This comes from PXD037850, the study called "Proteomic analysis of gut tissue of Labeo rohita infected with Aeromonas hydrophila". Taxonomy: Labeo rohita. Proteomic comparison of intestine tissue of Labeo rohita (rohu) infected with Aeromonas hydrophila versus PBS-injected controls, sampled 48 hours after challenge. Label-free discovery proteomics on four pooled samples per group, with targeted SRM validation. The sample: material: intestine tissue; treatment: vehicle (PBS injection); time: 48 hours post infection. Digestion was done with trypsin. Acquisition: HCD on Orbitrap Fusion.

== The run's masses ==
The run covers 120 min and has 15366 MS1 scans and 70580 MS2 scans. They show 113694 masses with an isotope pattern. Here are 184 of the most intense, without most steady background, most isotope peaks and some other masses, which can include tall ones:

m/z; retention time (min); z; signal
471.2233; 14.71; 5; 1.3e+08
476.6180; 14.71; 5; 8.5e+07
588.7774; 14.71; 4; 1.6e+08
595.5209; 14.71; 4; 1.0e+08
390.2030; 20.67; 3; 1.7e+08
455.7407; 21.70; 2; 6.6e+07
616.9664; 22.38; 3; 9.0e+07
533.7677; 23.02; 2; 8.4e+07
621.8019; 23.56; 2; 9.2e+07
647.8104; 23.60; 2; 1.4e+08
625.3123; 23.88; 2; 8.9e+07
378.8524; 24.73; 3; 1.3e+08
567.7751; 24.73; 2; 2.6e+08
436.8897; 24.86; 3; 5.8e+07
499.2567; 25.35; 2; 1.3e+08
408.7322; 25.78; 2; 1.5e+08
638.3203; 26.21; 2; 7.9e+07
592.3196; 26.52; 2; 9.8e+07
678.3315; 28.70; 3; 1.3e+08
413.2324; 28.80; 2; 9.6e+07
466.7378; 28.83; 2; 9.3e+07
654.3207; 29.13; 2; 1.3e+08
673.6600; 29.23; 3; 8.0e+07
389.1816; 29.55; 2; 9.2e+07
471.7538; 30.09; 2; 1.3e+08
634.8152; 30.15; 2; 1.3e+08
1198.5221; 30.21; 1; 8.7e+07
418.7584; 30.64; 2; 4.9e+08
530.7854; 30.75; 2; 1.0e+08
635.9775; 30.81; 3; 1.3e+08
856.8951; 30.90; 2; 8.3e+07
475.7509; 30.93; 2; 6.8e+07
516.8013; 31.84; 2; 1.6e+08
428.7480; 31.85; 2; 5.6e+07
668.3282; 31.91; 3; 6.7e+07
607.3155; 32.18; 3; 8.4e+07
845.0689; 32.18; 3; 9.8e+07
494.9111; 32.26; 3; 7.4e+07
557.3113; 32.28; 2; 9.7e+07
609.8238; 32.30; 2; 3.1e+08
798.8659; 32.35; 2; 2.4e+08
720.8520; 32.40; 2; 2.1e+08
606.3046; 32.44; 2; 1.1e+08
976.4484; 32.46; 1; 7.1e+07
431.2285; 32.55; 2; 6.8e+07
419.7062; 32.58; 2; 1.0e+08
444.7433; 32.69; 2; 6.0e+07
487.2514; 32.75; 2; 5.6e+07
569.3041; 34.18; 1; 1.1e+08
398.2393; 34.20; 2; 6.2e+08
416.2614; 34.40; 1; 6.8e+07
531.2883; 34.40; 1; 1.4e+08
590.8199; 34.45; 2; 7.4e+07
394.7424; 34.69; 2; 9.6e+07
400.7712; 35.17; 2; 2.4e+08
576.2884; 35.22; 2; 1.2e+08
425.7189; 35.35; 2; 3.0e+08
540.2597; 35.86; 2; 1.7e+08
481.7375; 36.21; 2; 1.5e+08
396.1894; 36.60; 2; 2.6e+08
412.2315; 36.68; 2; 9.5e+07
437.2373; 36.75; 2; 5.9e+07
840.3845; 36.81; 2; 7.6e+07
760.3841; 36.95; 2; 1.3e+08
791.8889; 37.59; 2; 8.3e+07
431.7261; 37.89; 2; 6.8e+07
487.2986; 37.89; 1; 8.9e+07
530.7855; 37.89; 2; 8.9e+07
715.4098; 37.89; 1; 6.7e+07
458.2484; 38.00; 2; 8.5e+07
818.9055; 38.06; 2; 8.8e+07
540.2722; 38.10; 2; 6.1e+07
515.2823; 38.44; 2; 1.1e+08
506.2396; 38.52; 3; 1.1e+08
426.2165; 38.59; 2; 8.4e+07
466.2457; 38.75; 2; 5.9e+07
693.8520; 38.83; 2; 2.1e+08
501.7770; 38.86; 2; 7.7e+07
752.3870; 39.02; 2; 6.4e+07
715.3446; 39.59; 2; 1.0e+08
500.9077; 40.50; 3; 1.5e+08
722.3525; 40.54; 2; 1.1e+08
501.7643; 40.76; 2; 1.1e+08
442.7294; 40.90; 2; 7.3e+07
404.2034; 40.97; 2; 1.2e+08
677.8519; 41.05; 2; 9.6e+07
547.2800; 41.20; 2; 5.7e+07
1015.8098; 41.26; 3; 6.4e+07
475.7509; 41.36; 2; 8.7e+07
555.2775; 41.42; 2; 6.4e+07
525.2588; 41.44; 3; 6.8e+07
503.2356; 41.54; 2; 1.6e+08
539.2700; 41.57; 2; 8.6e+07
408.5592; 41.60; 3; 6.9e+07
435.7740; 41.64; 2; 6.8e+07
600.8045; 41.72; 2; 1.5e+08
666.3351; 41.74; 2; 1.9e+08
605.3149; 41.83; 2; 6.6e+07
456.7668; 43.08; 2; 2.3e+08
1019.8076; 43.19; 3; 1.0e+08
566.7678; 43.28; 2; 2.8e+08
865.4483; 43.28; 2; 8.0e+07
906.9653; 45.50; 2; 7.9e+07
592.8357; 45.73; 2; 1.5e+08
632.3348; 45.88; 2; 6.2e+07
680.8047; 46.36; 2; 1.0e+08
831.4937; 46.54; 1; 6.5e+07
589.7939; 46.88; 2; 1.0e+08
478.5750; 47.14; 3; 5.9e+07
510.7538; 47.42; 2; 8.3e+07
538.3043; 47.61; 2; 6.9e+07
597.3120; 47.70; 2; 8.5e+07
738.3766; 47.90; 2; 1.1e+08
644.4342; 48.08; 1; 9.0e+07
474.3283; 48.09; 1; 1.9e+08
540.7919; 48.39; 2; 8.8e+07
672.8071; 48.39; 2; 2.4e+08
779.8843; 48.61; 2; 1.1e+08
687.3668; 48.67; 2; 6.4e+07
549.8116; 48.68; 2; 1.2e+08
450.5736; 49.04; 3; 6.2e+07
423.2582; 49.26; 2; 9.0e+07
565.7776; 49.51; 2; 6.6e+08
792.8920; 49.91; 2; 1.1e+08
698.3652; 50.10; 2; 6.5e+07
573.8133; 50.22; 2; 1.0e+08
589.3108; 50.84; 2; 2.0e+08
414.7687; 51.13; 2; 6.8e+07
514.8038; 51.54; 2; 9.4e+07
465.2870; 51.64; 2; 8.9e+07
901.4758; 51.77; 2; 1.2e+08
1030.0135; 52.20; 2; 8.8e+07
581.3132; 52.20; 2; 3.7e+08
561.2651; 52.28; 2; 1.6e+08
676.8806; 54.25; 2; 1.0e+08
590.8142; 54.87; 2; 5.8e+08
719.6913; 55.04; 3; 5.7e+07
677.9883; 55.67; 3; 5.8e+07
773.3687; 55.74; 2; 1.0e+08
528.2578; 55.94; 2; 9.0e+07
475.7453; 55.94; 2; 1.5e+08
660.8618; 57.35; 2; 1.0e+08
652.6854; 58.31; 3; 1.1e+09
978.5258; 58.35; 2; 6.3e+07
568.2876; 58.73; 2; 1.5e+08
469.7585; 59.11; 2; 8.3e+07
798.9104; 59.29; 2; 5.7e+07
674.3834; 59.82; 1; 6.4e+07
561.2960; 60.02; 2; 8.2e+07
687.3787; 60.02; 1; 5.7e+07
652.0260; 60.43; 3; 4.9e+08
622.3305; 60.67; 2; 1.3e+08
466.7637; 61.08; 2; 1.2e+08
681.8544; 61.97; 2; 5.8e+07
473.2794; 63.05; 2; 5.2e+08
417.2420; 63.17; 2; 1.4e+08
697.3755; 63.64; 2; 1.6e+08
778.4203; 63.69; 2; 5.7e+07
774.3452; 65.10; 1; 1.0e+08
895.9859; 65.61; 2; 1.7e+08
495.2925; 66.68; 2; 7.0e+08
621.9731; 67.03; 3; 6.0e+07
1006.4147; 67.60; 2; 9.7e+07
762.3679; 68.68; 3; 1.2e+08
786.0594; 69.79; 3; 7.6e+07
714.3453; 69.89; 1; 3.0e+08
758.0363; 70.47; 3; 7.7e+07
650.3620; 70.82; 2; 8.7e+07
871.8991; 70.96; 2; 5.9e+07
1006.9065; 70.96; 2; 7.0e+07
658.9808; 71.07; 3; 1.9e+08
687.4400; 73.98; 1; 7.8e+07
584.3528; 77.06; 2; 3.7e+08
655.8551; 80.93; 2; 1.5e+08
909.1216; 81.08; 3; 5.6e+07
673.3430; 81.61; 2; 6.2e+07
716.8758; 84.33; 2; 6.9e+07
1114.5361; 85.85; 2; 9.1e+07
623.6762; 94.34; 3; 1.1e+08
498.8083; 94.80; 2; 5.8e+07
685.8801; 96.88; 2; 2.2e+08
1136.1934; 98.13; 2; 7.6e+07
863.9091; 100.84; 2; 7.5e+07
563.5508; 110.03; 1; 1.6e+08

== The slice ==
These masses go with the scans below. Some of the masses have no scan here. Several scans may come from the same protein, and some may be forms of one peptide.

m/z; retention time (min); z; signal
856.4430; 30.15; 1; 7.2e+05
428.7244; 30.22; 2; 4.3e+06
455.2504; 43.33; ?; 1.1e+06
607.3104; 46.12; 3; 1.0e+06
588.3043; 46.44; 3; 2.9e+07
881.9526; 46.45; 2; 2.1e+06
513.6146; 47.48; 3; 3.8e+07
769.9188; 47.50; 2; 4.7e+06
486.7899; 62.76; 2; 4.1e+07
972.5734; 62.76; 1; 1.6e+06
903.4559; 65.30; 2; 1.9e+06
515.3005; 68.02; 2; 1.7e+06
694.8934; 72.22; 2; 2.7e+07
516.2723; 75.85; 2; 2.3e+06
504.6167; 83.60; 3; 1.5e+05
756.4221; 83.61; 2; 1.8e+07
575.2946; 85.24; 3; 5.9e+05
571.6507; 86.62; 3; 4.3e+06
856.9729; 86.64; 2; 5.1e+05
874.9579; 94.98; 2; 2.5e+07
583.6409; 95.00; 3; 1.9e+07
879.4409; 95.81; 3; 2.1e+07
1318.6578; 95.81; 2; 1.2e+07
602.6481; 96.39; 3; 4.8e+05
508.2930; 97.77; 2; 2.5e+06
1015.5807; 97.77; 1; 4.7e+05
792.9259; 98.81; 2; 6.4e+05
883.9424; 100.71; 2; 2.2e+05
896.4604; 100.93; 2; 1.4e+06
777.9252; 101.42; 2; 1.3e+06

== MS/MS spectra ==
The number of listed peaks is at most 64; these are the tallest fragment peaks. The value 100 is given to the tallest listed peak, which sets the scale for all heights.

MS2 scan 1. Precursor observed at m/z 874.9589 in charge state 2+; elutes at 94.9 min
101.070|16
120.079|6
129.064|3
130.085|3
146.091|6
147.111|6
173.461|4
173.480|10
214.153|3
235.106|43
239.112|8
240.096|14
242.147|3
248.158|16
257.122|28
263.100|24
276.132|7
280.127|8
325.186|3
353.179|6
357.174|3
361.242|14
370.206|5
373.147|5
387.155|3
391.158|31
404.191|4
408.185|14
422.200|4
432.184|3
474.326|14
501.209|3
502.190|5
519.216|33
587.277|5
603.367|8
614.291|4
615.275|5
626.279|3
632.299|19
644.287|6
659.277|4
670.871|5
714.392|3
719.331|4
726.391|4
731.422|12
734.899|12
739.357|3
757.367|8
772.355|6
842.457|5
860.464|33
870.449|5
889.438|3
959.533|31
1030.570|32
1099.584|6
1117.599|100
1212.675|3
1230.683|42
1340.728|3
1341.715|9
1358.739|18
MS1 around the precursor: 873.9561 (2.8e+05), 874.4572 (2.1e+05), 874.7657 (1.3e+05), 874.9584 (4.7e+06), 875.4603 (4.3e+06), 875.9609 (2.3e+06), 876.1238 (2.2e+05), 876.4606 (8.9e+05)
Sequence: DFQQLSAVEQELLTK (prob. 99%)
From: Collagen alpha-3(VI) chain-like protein (ROHU_018803, A0A498NB91)
Fragment assignments: y1 +K (147.11); y2 +T (248.16); y3 +L (361.24); y4 +L (474.33); y5 +E (603.37); y6 +Q (731.42); y7 +E (860.46); y8 +V (959.53); y9 +A (1030.57); y10 +S (1117.60); y11 +L (1230.68); y12 +Q (1358.74); b2 +DF (263.10); b3 +Q (391.16); b4 +Q (519.22); b5 +L (632.30); b6 +S (719.33); b8 +AV (889.44); y1-17 (130.09); y6-17 (714.39); y7-18 (842.46); y10-18 (1099.58); y11-18 (1212.68); y12-18 (1340.73); y12-17 (1341.72); y12-18^2+ (670.87); y13-18^2+ (734.90); b3-18 (373.15); b4-18 (501.21); b4-17 (502.19); b5-18 (614.29); b5-17 (615.28); b7-18 (772.36); a2 (235.11); internal QL-28 (214.15); internal QL (242.15); internal QQ (257.12); internal FQ (276.13); internal VEQ (357.17); internal QQL (370.21); internal FQQ (404.19); imm. Q (101.07); imm. F (120.08)

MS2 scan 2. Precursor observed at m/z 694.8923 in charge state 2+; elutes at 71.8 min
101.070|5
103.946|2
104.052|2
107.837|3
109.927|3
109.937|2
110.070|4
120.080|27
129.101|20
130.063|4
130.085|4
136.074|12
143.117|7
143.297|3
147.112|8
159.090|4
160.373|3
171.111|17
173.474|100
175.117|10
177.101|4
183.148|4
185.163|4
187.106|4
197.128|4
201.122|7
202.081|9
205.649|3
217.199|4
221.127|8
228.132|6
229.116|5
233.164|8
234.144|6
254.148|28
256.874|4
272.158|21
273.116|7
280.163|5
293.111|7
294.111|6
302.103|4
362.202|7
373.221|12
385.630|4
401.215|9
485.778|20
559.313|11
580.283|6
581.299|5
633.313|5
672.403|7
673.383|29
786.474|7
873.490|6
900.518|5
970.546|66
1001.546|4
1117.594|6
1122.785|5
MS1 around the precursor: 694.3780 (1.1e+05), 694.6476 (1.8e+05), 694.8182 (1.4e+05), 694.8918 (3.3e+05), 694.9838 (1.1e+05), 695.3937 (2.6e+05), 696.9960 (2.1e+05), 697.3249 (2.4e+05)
Sequence: VATFPSLPTIQSK (prob. 99%)
From: Collagen alpha-3(VI) chain-like protein (ROHU_018803, A0A498NB91)
Fragment assignments: y1 +K (147.11); y2 +S (234.14); y3 +Q (362.20); y6 +PTI (673.38); y7 +L (786.47); y8 +S (873.49); y9 +P (970.55); y9^2+ (485.78); y10^2+ +F (559.31); b2 +VA (171.11); b3 +T (272.16); y1-18 (129.10); y1-17 (130.09); b3-18 (254.15); b4-18 (401.22); a2 (143.12); internal SL (201.12); imm. Q (101.07); imm. F (120.08)

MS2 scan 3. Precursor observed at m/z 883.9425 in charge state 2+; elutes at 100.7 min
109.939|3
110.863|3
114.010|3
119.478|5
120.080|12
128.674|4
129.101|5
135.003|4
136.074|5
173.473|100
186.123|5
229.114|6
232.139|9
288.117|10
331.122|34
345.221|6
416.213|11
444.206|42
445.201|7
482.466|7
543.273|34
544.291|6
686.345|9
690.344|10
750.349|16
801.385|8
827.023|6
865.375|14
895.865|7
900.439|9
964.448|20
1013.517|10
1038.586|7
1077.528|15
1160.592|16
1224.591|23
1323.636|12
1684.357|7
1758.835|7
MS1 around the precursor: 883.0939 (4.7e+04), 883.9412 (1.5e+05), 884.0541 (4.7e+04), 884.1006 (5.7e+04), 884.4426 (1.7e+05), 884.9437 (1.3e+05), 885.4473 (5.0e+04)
Sequence: [+43.0058]-TADIVFLVDGSM[+15.9949]NLGR (prob. 90%)
From: Collagen alpha-3(VI) chain-like protein (ROHU_018803, A0A498NB91)
Fragment assignments: y2 +GR (232.14); y3 +L (345.22); y7 (750.35); y8 +D (865.38); y9 +V (964.45); y10 +L (1077.53); y11 +F (1224.59); b3 +[+43.0058]-TAD (331.12); b4 +I (444.21); b5 +V (543.27); b6 +F (690.34); y11-64 (1160.59); a4 (416.21); imm. F (120.08)

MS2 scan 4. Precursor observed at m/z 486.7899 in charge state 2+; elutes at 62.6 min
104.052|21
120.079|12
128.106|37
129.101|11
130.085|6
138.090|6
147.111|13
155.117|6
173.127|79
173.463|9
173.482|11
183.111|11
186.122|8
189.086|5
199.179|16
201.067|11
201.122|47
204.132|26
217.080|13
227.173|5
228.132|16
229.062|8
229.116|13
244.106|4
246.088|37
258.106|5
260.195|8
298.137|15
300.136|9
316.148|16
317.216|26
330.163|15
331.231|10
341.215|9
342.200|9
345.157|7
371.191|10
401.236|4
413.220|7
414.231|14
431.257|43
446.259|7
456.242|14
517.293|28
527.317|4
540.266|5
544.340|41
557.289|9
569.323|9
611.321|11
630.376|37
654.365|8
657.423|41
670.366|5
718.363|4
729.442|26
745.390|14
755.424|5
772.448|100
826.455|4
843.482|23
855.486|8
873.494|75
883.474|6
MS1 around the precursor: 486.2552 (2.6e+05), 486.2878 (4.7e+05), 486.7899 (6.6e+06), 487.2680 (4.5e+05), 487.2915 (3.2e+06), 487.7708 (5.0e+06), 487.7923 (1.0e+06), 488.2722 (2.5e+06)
Sequence: VTDLLNLGK (prob. 99%)
From: Collagen alpha-3(VI) chain-like protein (ROHU_018803, A0A498NB91)
Fragment assignments: y1 +K (147.11); y2 +G (204.13); y3 +L (317.22); y4 +N (431.26); y5 +L (544.34); y6 +L (657.42); y7 +D (772.45); y8 +T (873.49); b2 +VT (201.12); b3 +D (316.15); b8 (826.46); y1-18 (129.10); y1-17 (130.09); y2-18 (186.12); y4-17 (414.23); y5-17 (527.32); y7-17 (755.42); y8-18 (855.49); b2-18 (183.11); b3-18 (298.14); a2 (173.13); internal TD-28 (189.09); internal LL-28 (199.18); internal TD (217.08); internal LL (227.17); internal LN (228.13); internal DL (229.12); internal TDL (330.16); internal LLN (341.22); internal DLL (342.20); internal DLLN (456.24)
Probably co-isolated: MNVLADALK [z=2] - b2 (246.09); y2 (260.20); y3 (331.23); b3 (345.16); y4 (446.26); y5 (517.29); y6 (630.38); y7 (729.44); y8 (843.48)

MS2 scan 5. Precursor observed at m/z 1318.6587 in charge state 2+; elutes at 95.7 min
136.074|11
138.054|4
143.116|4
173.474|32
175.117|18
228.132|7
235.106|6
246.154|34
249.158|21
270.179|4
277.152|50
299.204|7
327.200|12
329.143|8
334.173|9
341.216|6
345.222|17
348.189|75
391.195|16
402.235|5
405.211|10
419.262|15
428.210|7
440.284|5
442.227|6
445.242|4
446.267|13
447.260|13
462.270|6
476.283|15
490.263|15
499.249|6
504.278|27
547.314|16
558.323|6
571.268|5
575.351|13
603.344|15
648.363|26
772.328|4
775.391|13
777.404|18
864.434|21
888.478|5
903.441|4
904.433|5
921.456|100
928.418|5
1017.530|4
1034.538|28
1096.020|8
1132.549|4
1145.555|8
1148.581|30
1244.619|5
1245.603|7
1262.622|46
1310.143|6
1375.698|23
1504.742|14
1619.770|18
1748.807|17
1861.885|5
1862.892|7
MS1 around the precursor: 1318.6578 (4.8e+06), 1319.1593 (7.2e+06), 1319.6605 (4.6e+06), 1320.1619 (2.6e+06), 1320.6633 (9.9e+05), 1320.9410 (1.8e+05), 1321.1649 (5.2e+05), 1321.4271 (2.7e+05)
Sequence: IYAVGVGDIEDELNNLGSETTTVAR (prob. 99%)
From: Collagen alpha-3(VI) chain-like protein (ROHU_018803, A0A498NB91)
Fragment assignments: y1 +R (175.12); y2 +A (246.15); y3 +V (345.22); y4 +T (446.27); y5 +T (547.31); y6 +T (648.36); y7 +E (777.40); y8 +S (864.43); y9 +G (921.46); y10 +L (1034.54); y11 +N (1148.58); y12 +N (1262.62); y13 +L (1375.70); y14 +E (1504.74); y15 +D (1619.77); y16 +E (1748.81); y17 +I (1861.89); b2 +IY (277.15); b3 +A (348.19); b4 +V (447.26); b5 +G (504.28); b6 +V (603.34); b8 +GD (775.39); b9 +I (888.48); b11 +ED (1132.55); y9-18 (903.44); y9-17 (904.43); y12-18 (1244.62); y12-17 (1245.60); a2 (249.16); a4 (419.26); a5 (476.28); a6 (575.35); prec-17^2+ (1310.14); internal LN (228.13); internal YA (235.11); internal AVGV (327.20); internal GVGD (329.14); internal YAV (334.17); internal YAVG (391.20); imm. Y (136.07); y17 isotope (1862.89)

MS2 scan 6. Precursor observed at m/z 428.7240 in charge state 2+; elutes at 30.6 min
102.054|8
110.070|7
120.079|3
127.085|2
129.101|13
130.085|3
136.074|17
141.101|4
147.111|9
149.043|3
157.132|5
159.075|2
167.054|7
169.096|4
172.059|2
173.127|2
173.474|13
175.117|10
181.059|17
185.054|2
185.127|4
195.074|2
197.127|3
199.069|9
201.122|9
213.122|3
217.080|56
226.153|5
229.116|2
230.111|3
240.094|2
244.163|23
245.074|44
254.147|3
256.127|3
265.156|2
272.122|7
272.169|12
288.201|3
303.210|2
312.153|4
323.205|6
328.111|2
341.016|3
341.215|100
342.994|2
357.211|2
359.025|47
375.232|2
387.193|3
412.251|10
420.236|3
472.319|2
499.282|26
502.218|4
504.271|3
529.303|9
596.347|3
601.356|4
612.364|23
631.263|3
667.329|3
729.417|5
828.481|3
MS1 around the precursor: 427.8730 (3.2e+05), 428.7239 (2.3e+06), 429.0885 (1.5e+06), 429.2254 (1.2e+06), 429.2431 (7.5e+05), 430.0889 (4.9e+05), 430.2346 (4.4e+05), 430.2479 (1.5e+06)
Sequence: DEISAPPK (prob. 99%)
From: Collagen alpha-3(VI) chain-like protein (ROHU_018803, A0A498NB91)
Fragment assignments: y1 +K (147.11); y2 +P (244.16); y3 +P (341.22); y4 +A (412.25); y5 +S (499.28); y6 +I (612.36); b2 +DE (245.07); y1-18 (129.10); y1-17 (130.09); y2-18 (226.15); y3-18 (323.21); a2 (217.08); internal AP-28 (141.10); internal SA (159.08); internal AP (169.10); internal IS-28 (173.13); internal IS (201.12); internal SAP (256.13); imm. E (102.05)

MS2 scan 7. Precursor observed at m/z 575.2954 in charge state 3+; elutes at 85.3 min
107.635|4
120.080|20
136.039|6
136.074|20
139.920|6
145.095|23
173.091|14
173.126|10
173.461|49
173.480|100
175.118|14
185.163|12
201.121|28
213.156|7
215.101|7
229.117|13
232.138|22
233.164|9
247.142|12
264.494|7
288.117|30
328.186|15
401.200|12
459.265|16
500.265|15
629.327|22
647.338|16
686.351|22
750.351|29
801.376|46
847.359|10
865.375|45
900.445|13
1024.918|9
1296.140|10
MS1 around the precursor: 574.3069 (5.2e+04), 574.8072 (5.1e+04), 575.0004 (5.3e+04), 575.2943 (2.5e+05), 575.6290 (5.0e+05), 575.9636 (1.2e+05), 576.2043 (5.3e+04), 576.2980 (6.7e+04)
Against scan 3, this peptide measures about 43.01 Da lighter. The peaks in common include scan 3's y2, y7 and y8. Moved by the same mass: scan 3's b3 to 288.12, b4 to 401.20, b5 to 500.27, b6 to 647.34.
Sequence: TADIVFLVDGSM[+15.9949]NLGR (prob. 99%)
From: Collagen alpha-3(VI) chain-like protein (ROHU_018803, A0A498NB91)
Fragment assignments: y1 +R (175.12); y2 +G (232.14); y4 +NL (459.27); y7 +GSM[+15.9949] (750.35); y8 +D (865.38); b2 +TA (173.09); b3 +D (288.12); b4 +I (401.20); b5 +V (500.27); b6 +F (647.34); y7-64 (686.35); y8-64 (801.38); y8-18 (847.36); y9-64 (900.45); b6-18 (629.33); a2 (145.10); internal IV-28 (185.16); internal DI-28 (201.12); internal IV (213.16); internal VD (215.10); internal DI (229.12); internal VF (247.14); internal DIV (328.19); imm. F (120.08)

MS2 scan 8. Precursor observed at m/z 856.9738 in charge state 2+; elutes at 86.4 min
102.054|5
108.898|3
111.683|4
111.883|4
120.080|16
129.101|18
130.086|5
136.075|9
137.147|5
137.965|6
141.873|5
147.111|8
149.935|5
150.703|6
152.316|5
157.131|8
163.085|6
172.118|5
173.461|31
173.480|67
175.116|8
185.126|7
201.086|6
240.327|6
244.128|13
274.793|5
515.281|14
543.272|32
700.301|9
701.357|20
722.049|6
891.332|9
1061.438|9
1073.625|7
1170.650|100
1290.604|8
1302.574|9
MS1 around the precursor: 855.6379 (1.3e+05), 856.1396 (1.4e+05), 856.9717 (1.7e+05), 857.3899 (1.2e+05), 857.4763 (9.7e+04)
Sequence: KDEGIPQILMVVTGGR (prob. 90%)
From: Collagen alpha-3(VI) chain-like protein (ROHU_018803, A0A498NB91)
Fragment assignments: y1 +R (175.12); y10 (1073.63); y11 +P (1170.65); b2 +KD (244.13); b5 +EGI (543.27); y7-18 (701.36); a5 (515.28); imm. E (102.05)

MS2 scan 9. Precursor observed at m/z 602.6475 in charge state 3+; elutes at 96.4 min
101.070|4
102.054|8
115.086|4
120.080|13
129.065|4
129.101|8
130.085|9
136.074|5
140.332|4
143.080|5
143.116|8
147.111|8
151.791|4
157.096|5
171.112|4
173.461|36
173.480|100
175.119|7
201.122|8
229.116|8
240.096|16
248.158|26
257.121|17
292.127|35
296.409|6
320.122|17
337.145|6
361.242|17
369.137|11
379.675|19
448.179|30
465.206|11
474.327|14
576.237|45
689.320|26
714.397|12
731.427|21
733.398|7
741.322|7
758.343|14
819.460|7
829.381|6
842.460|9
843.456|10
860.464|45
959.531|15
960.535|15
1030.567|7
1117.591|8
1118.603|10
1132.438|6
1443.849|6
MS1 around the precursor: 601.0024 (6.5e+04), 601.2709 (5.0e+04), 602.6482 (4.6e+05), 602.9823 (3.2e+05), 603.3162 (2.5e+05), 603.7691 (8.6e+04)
Against scan 1, the neutral mass is about 57.02 Da heavier. Shared peaks include scan 1's y2, y3, y4, y6, y7, y8, y9 and y10. Moved by the same mass: that scan's b2 to 320.12, b3 to 448.18, b4 to 576.24, b5 to 689.32.
Sequence: [+57.0215]-DFQQLSAVEQELLTK (prob. 70%)
From: Collagen alpha-3(VI) chain-like protein (ROHU_018803, A0A498NB91), if the peptide is right
Fragment assignments: y1 +K (147.11); y2 +T (248.16); y3 +L (361.24); y4 +L (474.33); y6 +QE (731.43); y7 +E (860.46); y8 +V (959.53); y9 +A (1030.57); y10 +S (1117.59); b2 +[+57.0215]-DF (320.12); b3 +Q (448.18); b4 +Q (576.24); b5 +L (689.32); y1-18 (129.10); y1-17 (130.09); y6-17 (714.40); y7-18 (842.46); b6-18 (758.34); b7-18 (829.38); a2 (292.13); internal AV-28 (143.12); internal AV (171.11); internal LS (201.12); internal VE (229.12); internal QQ (257.12); imm. Q (101.07); imm. E (102.05); imm. F (120.08); y8 isotope (960.54); y10 isotope (1118.60)

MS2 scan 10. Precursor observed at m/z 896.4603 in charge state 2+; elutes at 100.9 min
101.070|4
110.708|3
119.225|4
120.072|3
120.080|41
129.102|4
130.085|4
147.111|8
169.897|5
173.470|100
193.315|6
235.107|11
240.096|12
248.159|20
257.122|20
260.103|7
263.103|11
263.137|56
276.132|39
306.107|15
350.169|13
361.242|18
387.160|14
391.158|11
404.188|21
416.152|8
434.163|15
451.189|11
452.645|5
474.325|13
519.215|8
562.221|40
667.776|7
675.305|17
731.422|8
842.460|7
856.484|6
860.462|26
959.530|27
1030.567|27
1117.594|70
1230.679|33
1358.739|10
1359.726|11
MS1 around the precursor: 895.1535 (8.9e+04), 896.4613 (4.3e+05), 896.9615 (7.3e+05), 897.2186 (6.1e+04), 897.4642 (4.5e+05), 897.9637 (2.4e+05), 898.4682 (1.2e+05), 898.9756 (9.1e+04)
Against scan 1, this peptide measures about 43.00 Da heavier. Shared peaks include scan 1's y4, y6, y7, y8, y9, y10, y11 and y12. Moved by the same mass: that scan's b2 to 306.11, b3 to 434.16, b4 to 562.22, b5 to 675.31.
Sequence: [+43.0058]-DFQQLSAVEQELLTK (prob. 80%)
From: Collagen alpha-3(VI) chain-like protein (ROHU_018803, A0A498NB91), if the peptide is right
Fragment assignments: y1 +K (147.11); y2 +T (248.16); y3 +L (361.24); y4 +L (474.33); y6 +QE (731.42); y7 +E (860.46); y8 +V (959.53); y9 +A (1030.57); y10 +S (1117.59); y11 +L (1230.68); y12 +Q (1358.74); b2 +[+43.0058]-DF (306.11); b3 +Q (434.16); b4 +Q (562.22); b5 +L (675.31); y1-18 (129.10); y1-17 (130.09); y7-18 (842.46); b3-18 (416.15); internal QQ (257.12); internal FQ (276.13); internal FQQ (404.19); imm. Q (101.07); imm. F (120.08)

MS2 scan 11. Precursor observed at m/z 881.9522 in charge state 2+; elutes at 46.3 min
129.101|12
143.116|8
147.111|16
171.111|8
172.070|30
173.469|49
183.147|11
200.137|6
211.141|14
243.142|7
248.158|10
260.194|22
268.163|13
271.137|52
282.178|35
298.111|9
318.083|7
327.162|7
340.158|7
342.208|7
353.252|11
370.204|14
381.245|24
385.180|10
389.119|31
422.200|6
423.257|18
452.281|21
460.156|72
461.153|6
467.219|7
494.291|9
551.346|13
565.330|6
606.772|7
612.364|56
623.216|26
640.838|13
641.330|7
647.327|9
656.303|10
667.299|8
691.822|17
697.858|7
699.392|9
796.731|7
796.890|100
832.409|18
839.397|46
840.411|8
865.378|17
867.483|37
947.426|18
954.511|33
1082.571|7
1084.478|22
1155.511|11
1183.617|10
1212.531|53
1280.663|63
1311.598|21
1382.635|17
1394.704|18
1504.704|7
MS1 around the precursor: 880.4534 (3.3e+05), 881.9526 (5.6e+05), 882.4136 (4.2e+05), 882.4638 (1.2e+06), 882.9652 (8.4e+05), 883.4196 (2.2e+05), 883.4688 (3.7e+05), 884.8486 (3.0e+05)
Sequence: VAPLAVGAHNADEEELK (prob. 99%)
From: Collagen alpha-3(VI) chain-like protein (ROHU_018803, A0A498NB91)
Fragment assignments: y1 +K (147.11); y2 +L (260.19); y8 (947.43); y9 +H (1084.48); y10 +A (1155.51); y11 +G (1212.53); y11^2+ (606.77); y12 +V (1311.60); y12^2+ (656.30); y13 +A (1382.64); y13^2+ (691.82); y15^2+ +PL (796.89); y16^2+ +A (832.41); b2 +VA (171.11); b3 +P (268.16); b4 +L (381.25); b5 +A (452.28); b6 +V (551.35); y1-18 (129.10); a2 (143.12); a4 (353.25); internal APL (282.18)

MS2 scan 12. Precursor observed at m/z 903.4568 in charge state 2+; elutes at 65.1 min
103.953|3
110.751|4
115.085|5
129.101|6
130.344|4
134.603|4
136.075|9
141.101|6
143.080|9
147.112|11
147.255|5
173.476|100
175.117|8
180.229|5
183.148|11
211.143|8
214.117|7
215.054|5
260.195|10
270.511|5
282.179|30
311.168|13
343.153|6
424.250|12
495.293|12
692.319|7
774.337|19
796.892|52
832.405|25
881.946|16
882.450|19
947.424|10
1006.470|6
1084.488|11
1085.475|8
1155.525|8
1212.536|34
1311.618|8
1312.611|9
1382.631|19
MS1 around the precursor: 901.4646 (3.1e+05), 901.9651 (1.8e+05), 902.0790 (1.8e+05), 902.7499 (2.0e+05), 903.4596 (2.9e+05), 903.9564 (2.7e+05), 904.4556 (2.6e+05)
Relative to scan 11, this peptide measures about 43.01 Da heavier. Recurring here: scan 11's y8, y9, y10, y11, y12, y13, y15^2+ and y16^2+. Moved by the same mass: that scan's b2 to 214.12, b3 to 311.17, b4 to 424.25, b5 to 495.29.
Sequence: [+43.0058]-VAPLAVGAHNADEEELK (prob. 90%)
From: Collagen alpha-3(VI) chain-like protein (ROHU_018803, A0A498NB91)
Fragment assignments: y1 +K (147.11); y2 +L (260.20); y8 (947.42); y9 +H (1084.49); y10 +A (1155.53); y11 +G (1212.54); y12 +V (1311.62); y13 +A (1382.63); y15^2+ +PL (796.89); y16^2+ +A (832.41); b1 +[+43.0058]-V (143.08); b2 +A (214.12); b3 +P (311.17); b4 +L (424.25); b5 +A (495.29); y1-18 (129.10); a1 (115.09); internal PL-28 (183.15); internal PL (211.14); internal APL (282.18); y12 isotope (1312.61)

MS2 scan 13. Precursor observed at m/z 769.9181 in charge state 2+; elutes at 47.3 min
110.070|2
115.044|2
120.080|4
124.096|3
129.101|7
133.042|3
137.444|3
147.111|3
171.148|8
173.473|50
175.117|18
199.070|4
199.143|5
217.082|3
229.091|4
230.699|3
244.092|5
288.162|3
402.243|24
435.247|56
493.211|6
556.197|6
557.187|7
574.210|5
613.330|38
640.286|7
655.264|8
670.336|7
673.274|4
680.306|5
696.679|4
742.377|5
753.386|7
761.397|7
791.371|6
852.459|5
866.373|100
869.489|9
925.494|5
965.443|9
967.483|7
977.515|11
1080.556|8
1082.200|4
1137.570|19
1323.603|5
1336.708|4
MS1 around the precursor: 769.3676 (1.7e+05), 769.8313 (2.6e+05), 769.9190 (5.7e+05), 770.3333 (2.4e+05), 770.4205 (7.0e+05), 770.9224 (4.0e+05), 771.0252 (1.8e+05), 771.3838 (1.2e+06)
Sequence: VVDQLDVRPDQVR (prob. 99%)
From: Collagen alpha-3(VI) chain-like protein (ROHU_018803, A0A498NB91)
Fragment assignments: y1 +R (175.12); y3 +QV (402.24); y7 (869.49); y7^2+ (435.25); y10^2+ +QLD (613.33); b2 +VV (199.14); b6 (670.34); b8 +VR (925.49); b10 +PD (1137.57); y6-17 (753.39); y7-17 (852.46); y8-17 (967.48); y9-17 (1080.56); a2 (171.15); prec-17^2+ (761.40); internal DQ (244.09)

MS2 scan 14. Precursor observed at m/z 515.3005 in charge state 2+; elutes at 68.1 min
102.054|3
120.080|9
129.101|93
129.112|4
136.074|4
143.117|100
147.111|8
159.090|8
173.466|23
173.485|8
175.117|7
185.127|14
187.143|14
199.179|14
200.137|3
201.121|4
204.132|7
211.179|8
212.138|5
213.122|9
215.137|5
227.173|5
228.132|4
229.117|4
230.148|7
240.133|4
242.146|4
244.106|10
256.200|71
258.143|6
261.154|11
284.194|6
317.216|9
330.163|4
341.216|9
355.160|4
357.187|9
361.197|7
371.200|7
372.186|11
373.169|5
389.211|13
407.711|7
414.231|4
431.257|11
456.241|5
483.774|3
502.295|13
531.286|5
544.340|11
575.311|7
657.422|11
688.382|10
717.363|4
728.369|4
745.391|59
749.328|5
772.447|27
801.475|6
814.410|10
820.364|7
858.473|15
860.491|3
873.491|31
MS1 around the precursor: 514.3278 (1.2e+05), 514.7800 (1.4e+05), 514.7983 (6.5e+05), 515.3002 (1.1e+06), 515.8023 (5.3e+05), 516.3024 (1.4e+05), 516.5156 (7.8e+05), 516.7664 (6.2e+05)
Compared with scan 4, the neutral mass is about 57.02 Da heavier. Shared peaks include that scan's y1, y2, y3, y4, y5, y6, y7 and y8. Shifted by that mass: that scan's b2 to 258.14, b3 to 373.17.
Sequence: [+57.0215]-VTDLLNLGK (prob. 85%)
From: Collagen alpha-3(VI) chain-like protein (ROHU_018803, A0A498NB91)
Fragment assignments: y1 +K (147.11); y2 +G (204.13); y3 +L (317.22); y4 +N (431.26); y5 +L (544.34); y6 +L (657.42); y7 +D (772.45); y8 +T (873.49); b2 +[+57.0215]-VT (258.14); b3 +D (373.17); y4-17 (414.23); b2-18 (240.13); b3-18 (355.16); a1 (129.10); a2 (230.15); internal TDL (330.16); internal LLN (341.22); internal DLLN (456.24)

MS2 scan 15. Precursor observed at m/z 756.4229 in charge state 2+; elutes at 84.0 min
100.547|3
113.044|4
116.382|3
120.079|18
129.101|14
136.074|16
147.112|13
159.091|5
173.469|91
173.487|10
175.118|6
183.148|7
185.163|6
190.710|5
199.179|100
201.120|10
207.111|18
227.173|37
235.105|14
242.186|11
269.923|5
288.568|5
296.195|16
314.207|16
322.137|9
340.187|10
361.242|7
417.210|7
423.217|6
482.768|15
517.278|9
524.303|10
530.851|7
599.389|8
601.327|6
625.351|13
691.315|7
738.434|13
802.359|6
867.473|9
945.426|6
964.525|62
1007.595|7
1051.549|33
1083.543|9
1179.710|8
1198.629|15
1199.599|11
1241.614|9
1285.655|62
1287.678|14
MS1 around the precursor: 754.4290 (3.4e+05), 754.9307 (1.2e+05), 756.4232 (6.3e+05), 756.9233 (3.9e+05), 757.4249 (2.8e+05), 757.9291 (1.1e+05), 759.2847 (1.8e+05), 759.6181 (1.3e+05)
Sequence: LISFSPELTYTIK (prob. 99%)
From: Collagen alpha-3(VI) chain-like protein (ROHU_018803, A0A498NB91)
Fragment assignments: y1 +K (147.11); y3 +TI (361.24); y4 +Y (524.30); y5 +T (625.35); y6 +L (738.43); y7 +E (867.47); y8 +P (964.53); y8^2+ (482.77); y9 +S (1051.55); y10 +F (1198.63); y11 +S (1285.66); b2 +LI (227.17); b3 +S (314.21); y1-18 (129.10); y2-18 (242.19); y9-18^2+ (517.28); b3-18 (296.20); a2 (199.18); internal IS (201.12); internal SF-28 (207.11); internal SF (235.11); internal SFS (322.14); imm. F (120.08); imm. Y (136.07)

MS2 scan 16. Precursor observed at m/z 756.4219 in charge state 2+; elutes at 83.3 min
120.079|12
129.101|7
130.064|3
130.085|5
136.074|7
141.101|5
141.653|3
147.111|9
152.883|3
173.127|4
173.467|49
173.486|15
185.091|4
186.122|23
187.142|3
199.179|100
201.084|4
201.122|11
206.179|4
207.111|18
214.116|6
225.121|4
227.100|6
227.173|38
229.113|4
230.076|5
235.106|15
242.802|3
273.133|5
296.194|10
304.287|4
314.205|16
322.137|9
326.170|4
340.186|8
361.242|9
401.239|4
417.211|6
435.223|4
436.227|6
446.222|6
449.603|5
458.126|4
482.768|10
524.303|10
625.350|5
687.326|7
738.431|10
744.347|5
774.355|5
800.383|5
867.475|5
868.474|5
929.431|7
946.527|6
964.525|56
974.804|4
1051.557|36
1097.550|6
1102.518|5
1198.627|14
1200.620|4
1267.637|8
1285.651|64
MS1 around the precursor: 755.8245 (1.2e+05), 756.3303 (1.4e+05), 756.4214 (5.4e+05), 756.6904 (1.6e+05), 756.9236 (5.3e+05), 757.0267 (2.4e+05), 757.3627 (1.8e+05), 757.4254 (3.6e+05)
The same precursor as scan 15. Recurring here: scan 15's y5, y6, y7, y8, y8^2+, y9, y10 and y11.
Sequence: LISFSPELTYTIK (prob. 99%)
From: Collagen alpha-3(VI) chain-like protein (ROHU_018803, A0A498NB91)
Fragment assignments: y1 +K (147.11); y3 +TI (361.24); y4 +Y (524.30); y5 +T (625.35); y6 +L (738.43); y7 +E (867.48); y8 +P (964.53); y8^2+ (482.77); y9 +S (1051.56); y10 +F (1198.63); y11 +S (1285.65); b2 +LI (227.17); b3 +S (314.21); y1-18 (129.10); y1-17 (130.09); y11-18 (1267.64); b3-18 (296.19); a2 (199.18); internal IS-28 (173.13); internal SP (185.09); internal IS (201.12); internal SF-28 (207.11); internal PE (227.10); internal SF (235.11); internal SFS (322.14); internal PEL (340.19); internal ISFS (435.22); imm. F (120.08); imm. Y (136.07); y7 isotope (868.47)

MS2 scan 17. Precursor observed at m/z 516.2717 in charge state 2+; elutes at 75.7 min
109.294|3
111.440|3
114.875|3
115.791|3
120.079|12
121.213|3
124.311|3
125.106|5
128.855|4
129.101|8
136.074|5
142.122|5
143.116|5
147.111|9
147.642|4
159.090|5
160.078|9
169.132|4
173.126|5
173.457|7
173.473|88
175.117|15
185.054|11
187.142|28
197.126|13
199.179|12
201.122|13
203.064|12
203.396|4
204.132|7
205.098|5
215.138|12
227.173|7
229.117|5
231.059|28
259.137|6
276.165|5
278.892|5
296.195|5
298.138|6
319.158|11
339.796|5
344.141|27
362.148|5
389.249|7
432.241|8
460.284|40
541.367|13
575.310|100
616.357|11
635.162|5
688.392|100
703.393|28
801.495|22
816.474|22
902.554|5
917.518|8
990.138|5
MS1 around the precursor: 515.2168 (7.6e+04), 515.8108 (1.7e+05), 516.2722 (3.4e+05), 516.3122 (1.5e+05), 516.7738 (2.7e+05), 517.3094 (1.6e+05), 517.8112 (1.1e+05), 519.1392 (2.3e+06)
Sequence: DDIIDAITR (prob. 99%)
From: Collagen alpha-3(VI) chain-like protein (ROHU_018803, A0A498NB91)
Fragment assignments: y1 +R (175.12); y2 +T (276.17); y3 +I (389.25); y4 +A (460.28); y5 +D (575.31); y6 +I (688.39); b2 +DD (231.06); b3 +I (344.14); y2-17 (259.14); a2 (203.06); internal II-28 (199.18); internal DI-28 (201.12); internal II (227.17); internal DI (229.12)
Probably co-isolated: LTLSALIDGK [z=2] - y1 (147.11); y2 (204.13); b2 (215.14); y3 (319.16); y4 (432.24); y6 (616.36); y7 (703.39); y8 (816.47); y9 (917.52)

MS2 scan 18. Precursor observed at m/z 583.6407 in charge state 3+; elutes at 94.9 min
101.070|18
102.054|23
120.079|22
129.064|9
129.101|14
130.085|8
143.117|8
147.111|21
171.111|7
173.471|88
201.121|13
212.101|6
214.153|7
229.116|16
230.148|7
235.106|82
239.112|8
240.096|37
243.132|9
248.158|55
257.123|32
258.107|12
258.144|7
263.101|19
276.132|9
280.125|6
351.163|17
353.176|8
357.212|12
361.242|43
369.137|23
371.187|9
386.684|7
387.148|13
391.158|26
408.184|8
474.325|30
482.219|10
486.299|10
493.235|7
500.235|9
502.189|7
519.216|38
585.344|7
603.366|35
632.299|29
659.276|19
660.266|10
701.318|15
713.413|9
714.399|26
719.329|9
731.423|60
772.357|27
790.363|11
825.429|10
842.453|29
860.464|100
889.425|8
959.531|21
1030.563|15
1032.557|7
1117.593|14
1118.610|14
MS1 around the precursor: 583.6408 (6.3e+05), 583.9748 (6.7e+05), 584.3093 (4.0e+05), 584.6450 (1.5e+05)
Same neutral mass as scan 1, in a different charge state and at about the same time. The peaks in common include that scan's y3, y4, y5, y6, y7, y8, y9 and y10.
Sequence: DFQQLSAVEQELLTK (prob. 99%)
From: Collagen alpha-3(VI) chain-like protein (ROHU_018803, A0A498NB91)
Fragment assignments: y1 +K (147.11); y2 +T (248.16); y3 +L (361.24); y4 +L (474.33); y5 +E (603.37); y6 +Q (731.42); y7 +E (860.46); y8 +V (959.53); y9 +A (1030.56); y10 +S (1117.59); b2 +DF (263.10); b3 +Q (391.16); b4 +Q (519.22); b5 +L (632.30); b6 +S (719.33); b7 +A (790.36); b8 +V (889.43); y1-18 (129.10); y1-17 (130.09); y2-18 (230.15); y6-18 (713.41); y6-17 (714.40); y6-18^2+ (357.21); y7-18 (842.45); b4-17 (502.19); b6-18 (701.32); b7-18 (772.36); a2 (235.11); internal AV-28 (143.12); internal AV (171.11); internal LS (201.12); internal VE (229.12); internal EQ-18 (240.10); internal EL (243.13); internal QQ (257.12); internal EQ (258.11); internal SAV (258.14); internal FQ (276.13); internal QEL-18 (353.18); internal EQE-18 (369.14); internal QEL (371.19); internal EQE (387.15); imm. Q (101.07); imm. E (102.05); imm. F (120.08)

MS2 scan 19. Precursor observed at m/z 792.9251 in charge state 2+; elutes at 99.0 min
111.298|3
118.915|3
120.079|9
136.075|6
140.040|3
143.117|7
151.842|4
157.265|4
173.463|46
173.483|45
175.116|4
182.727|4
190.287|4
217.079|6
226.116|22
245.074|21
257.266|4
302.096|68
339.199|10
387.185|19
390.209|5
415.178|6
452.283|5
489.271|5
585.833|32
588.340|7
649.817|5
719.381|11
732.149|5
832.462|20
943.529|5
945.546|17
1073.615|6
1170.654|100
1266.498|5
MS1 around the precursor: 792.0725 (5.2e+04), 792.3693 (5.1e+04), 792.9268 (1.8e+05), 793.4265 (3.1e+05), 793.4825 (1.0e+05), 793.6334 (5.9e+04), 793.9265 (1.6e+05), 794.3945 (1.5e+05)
Relative to scan 8, this peptide measures about 128.10 Da lighter. Shared peaks include that scan's y1, y10 and y11. Shifted by that mass: scan 8's b5 to 415.18 (b4 here).
Sequence: DEGIPQILMVVTGGR (prob. 99%)
From: Collagen alpha-3(VI) chain-like protein (ROHU_018803, A0A498NB91)
Fragment assignments: y1 +R (175.12); y4 +TGG (390.21); y5 +V (489.27); y6 +V (588.34); y7 +M (719.38); y8 +L (832.46); y9 +I (945.55); y10 +Q (1073.62); y11 +P (1170.65); y11^2+ (585.83); b2 +DE (245.07); b3 +G (302.10); b4 +I (415.18); a2 (217.08); a4 (387.19); internal PQ (226.12); internal IPQ (339.20); internal IPQI (452.28)

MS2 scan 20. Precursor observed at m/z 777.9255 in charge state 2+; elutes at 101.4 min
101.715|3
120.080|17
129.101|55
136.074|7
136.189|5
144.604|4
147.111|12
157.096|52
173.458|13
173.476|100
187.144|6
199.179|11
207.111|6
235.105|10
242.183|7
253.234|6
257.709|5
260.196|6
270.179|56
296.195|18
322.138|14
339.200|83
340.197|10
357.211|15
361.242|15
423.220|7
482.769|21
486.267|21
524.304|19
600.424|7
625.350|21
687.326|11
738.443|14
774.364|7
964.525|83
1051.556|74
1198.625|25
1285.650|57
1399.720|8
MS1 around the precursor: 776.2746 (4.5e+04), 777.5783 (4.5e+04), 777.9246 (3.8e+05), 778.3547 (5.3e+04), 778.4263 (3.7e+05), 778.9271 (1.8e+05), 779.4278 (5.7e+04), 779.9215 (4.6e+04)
Compared with scan 15, the neutral mass is about 43.01 Da heavier. Recurring here: that scan's y4, y5, y6, y8, y8^2+, y9, y10 and y11. Moved by the same mass: that scan's b2 to 270.18, b3 to 357.21.
Sequence: [+43.0058]-LISFSPELTYTIK (prob. 90%)
From: Collagen alpha-3(VI) chain-like protein (ROHU_018803, A0A498NB91)
Fragment assignments: y1 +K (147.11); y2 +I (260.20); y3 +T (361.24); y4 +Y (524.30); y5 +T (625.35); y6 +L (738.44); y8 +PE (964.53); y8^2+ (482.77); y9 +S (1051.56); y10 +F (1198.63); y11 +S (1285.65); b1 +[+43.0058]-L (157.10); b2 +I (270.18); b3 +S (357.21); b3-18 (339.20); b4-18 (486.27); a1 (129.10); a2 (242.18); internal SF-28 (207.11); internal SF (235.11); internal SFS (322.14); imm. F (120.08); imm. Y (136.07)

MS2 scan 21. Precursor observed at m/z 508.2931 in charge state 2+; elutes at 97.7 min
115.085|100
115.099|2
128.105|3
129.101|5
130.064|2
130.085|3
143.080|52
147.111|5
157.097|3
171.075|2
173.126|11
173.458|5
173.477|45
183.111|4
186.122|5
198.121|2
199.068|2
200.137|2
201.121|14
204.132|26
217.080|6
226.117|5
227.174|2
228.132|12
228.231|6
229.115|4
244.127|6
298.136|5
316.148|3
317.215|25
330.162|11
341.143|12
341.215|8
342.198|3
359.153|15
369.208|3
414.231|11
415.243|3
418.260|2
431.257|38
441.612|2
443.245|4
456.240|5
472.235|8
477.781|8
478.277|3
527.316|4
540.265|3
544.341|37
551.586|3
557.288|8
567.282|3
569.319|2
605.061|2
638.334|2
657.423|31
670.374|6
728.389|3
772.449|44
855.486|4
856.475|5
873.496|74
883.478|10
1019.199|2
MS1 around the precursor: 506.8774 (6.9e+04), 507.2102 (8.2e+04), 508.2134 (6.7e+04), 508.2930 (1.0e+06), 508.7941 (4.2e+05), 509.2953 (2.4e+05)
Relative to scan 14, this peptide measures about 14.01 Da lighter. The peaks in common include that scan's y1, y2, y3, y4, y5, y6, y7 and y8. Shifted by that mass: that scan's b2 to 244.13, b3 to 359.15.
Sequence: [+43.0058]-VTDLLNLGK (prob. 85%)
From: Collagen alpha-3(VI) chain-like protein (ROHU_018803, A0A498NB91)
Fragment assignments: y1 +K (147.11); y2 +G (204.13); y3 +L (317.22); y4 +N (431.26); y5 +L (544.34); y6 +L (657.42); y7 +D (772.45); y8 +T (873.50); b1 +[+43.0058]-V (143.08); b2 +T (244.13); b3 +D (359.15); b4 +L (472.24); y1-18 (129.10); y1-17 (130.09); y2-18 (186.12); y4-17 (414.23); y5-17 (527.32); y8-18 (855.49); y8-17 (856.48); b2-18 (226.12); b3-18 (341.14); a1 (115.09); internal TD-18 (199.07); internal LN-28 (200.14); internal DL-28 (201.12); internal TD (217.08); internal LL (227.17); internal LN (228.13); internal DL (229.12); internal TDL (330.16); internal LLN (341.22); internal DLL (342.20); internal TDLL (443.25); internal DLLN (456.24)

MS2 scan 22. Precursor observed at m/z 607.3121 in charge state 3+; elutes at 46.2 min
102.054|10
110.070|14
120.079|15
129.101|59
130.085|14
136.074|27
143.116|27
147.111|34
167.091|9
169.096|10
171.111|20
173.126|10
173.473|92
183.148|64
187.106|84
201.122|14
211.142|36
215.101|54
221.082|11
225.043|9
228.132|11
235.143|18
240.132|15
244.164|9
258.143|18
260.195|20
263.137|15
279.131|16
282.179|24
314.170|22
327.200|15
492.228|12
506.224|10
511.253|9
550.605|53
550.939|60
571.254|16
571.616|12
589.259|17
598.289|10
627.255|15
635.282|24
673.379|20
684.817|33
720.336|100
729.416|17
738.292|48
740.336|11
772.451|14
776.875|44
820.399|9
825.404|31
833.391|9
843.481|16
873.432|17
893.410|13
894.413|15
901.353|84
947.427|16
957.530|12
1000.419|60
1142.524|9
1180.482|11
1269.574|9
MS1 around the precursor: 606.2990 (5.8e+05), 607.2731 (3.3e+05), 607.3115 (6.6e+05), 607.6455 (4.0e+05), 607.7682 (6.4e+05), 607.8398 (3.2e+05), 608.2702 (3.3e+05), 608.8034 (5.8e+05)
Compared with scan 11, this peptide measures about 57.02 Da heavier. The peaks in common include that scan's b2, y1, y2 and y8. Shifted by that mass, divided by the ion's charge: scan 11's y11^2+ to 635.28, y12^2+ to 684.82, y13^2+ to 720.34, y15^2+ to 825.40.
Sequence: VAPLAVGAH[+57.0215]NADEEELK (prob. 90%)
From: Collagen alpha-3(VI) chain-like protein (ROHU_018803, A0A498NB91)
Fragment assignments: y1 +K (147.11); y2 +L (260.20); y8 (947.43); y9^2+ +H[+57.0215] (571.25); y11^2+ +GA (635.28); y12^2+ +V (684.82); y13^2+ +A (720.34); y14^2+ +L (776.88); y15^2+ +P (825.40); y15^3+ (550.61); b2 +VA (171.11); y1-18 (129.10); y1-17 (130.09); a2 (143.12); internal AVG (228.13); internal APL (282.18); imm. E (102.05); imm. H (110.07); y15^3+ isotope (550.94)

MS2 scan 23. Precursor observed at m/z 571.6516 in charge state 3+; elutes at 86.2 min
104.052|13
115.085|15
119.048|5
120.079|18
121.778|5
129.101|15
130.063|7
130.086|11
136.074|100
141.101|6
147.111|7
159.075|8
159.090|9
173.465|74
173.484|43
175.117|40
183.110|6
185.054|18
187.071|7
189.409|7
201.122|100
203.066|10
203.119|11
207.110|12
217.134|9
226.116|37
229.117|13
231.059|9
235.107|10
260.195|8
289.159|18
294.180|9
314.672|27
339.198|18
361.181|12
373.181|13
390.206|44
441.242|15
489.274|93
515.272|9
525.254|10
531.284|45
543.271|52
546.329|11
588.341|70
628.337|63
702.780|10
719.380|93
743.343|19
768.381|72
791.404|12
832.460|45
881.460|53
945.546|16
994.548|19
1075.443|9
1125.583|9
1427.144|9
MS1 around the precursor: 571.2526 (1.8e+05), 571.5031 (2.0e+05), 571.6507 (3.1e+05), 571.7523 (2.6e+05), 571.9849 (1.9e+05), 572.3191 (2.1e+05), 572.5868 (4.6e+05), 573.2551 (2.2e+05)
Against scan 19, the neutral mass is about 128.10 Da heavier. The peaks in common include scan 19's y1, y4, y5, y6, y7, y8 and y9. Moved by the same mass: that scan's b4 to 543.27 (b5 here).
Sequence: KDEGIPQILMVVTGGR (prob. 99%)
From: Collagen alpha-3(VI) chain-like protein (ROHU_018803, A0A498NB91)
Fragment assignments: y1 +R (175.12); y3 +GG (289.16); y4 +T (390.21); y5 +V (489.27); y6 +V (588.34); y7 +M (719.38); y8 +L (832.46); y9 +I (945.55); b5 (543.27); b7 +PQ (768.38); b8 +I (881.46); b9 +L (994.55); b10 +M (1125.58); y4-17 (373.18); b2-18 (226.12); internal TG (159.08); internal VT-18 (183.11); internal EG (187.07); internal VT (201.12); internal IPQ (339.20); imm. M (104.05)

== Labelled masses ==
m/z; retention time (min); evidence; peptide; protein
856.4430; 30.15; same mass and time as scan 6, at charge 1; DEISAPPK; Collagen alpha-3(VI) chain-like protein (A0A498NB91)
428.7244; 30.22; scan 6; DEISAPPK; Collagen alpha-3(VI) chain-like protein (A0A498NB91)
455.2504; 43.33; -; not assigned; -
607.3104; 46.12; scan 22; VAPLAVGAH[+57.0215]NADEEELK; Collagen alpha-3(VI) chain-like protein (A0A498NB91)
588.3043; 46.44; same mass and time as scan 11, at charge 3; VAPLAVGAHNADEEELK; Collagen alpha-3(VI) chain-like protein (A0A498NB91)
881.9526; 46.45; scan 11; VAPLAVGAHNADEEELK; Collagen alpha-3(VI) chain-like protein (A0A498NB91)
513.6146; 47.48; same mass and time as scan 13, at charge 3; VVDQLDVRPDQVR; Collagen alpha-3(VI) chain-like protein (A0A498NB91)
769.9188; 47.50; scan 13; VVDQLDVRPDQVR; Collagen alpha-3(VI) chain-like protein (A0A498NB91)
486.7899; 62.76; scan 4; VTDLLNLGK; Collagen alpha-3(VI) chain-like protein (A0A498NB91)
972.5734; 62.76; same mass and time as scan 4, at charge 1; VTDLLNLGK; Collagen alpha-3(VI) chain-like protein (A0A498NB91)
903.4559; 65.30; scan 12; [+43.0058]-VAPLAVGAHNADEEELK; Collagen alpha-3(VI) chain-like protein (A0A498NB91)
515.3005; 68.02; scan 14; [+57.0215]-VTDLLNLGK; Collagen alpha-3(VI) chain-like protein (A0A498NB91)
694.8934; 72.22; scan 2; VATFPSLPTIQSK; Collagen alpha-3(VI) chain-like protein (A0A498NB91)
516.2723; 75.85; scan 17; DDIIDAITR; Collagen alpha-3(VI) chain-like protein (A0A498NB91)
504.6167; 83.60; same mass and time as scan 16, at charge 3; LISFSPELTYTIK; Collagen alpha-3(VI) chain-like protein (A0A498NB91)
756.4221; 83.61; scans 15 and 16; LISFSPELTYTIK; Collagen alpha-3(VI) chain-like protein (A0A498NB91)
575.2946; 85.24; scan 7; TADIVFLVDGSM[+15.9949]NLGR; Collagen alpha-3(VI) chain-like protein (A0A498NB91)
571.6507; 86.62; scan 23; KDEGIPQILMVVTGGR; Collagen alpha-3(VI) chain-like protein (A0A498NB91)
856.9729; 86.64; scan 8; KDEGIPQILMVVTGGR; Collagen alpha-3(VI) chain-like protein (A0A498NB91)
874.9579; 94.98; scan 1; DFQQLSAVEQELLTK; Collagen alpha-3(VI) chain-like protein (A0A498NB91)
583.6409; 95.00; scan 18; DFQQLSAVEQELLTK; Collagen alpha-3(VI) chain-like protein (A0A498NB91)
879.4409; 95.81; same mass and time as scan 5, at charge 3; IYAVGVGDIEDELNNLGSETTTVAR; Collagen alpha-3(VI) chain-like protein (A0A498NB91)
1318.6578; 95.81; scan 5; IYAVGVGDIEDELNNLGSETTTVAR; Collagen alpha-3(VI) chain-like protein (A0A498NB91)
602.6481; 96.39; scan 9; [+57.0215]-DFQQLSAVEQELLTK (uncertain); Collagen alpha-3(VI) chain-like protein (A0A498NB91), if the peptide is right
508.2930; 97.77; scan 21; [+43.0058]-VTDLLNLGK; Collagen alpha-3(VI) chain-like protein (A0A498NB91)
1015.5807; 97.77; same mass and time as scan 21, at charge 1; [+43.0058]-VTDLLNLGK; Collagen alpha-3(VI) chain-like protein (A0A498NB91)
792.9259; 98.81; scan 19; DEGIPQILMVVTGGR; Collagen alpha-3(VI) chain-like protein (A0A498NB91)
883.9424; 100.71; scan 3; [+43.0058]-TADIVFLVDGSM[+15.9949]NLGR; Collagen alpha-3(VI) chain-like protein (A0A498NB91)
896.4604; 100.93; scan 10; [+43.0058]-DFQQLSAVEQELLTK (uncertain); Collagen alpha-3(VI) chain-like protein (A0A498NB91), if the peptide is right
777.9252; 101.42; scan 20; [+43.0058]-LISFSPELTYTIK; Collagen alpha-3(VI) chain-like protein (A0A498NB91)

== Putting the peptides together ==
- Scans 1, 2, 3, 4, 5, 6, 7, 8, 11, 12, 13, 14, 15, 16, 17, 18, 19, 20, 21, 22 and 23: 12 peptides of Collagen alpha-3(VI) chain-like protein (ROHU_018803, A0A498NB91). These scans cover residues 3274-3318, 3325-3341, 3369-3381, 3412-3424, 3451-3466, 3514-3522, 3553-3568 and 3587-3611 of its 4941 residues. Scans 9 and 10 may belong here too.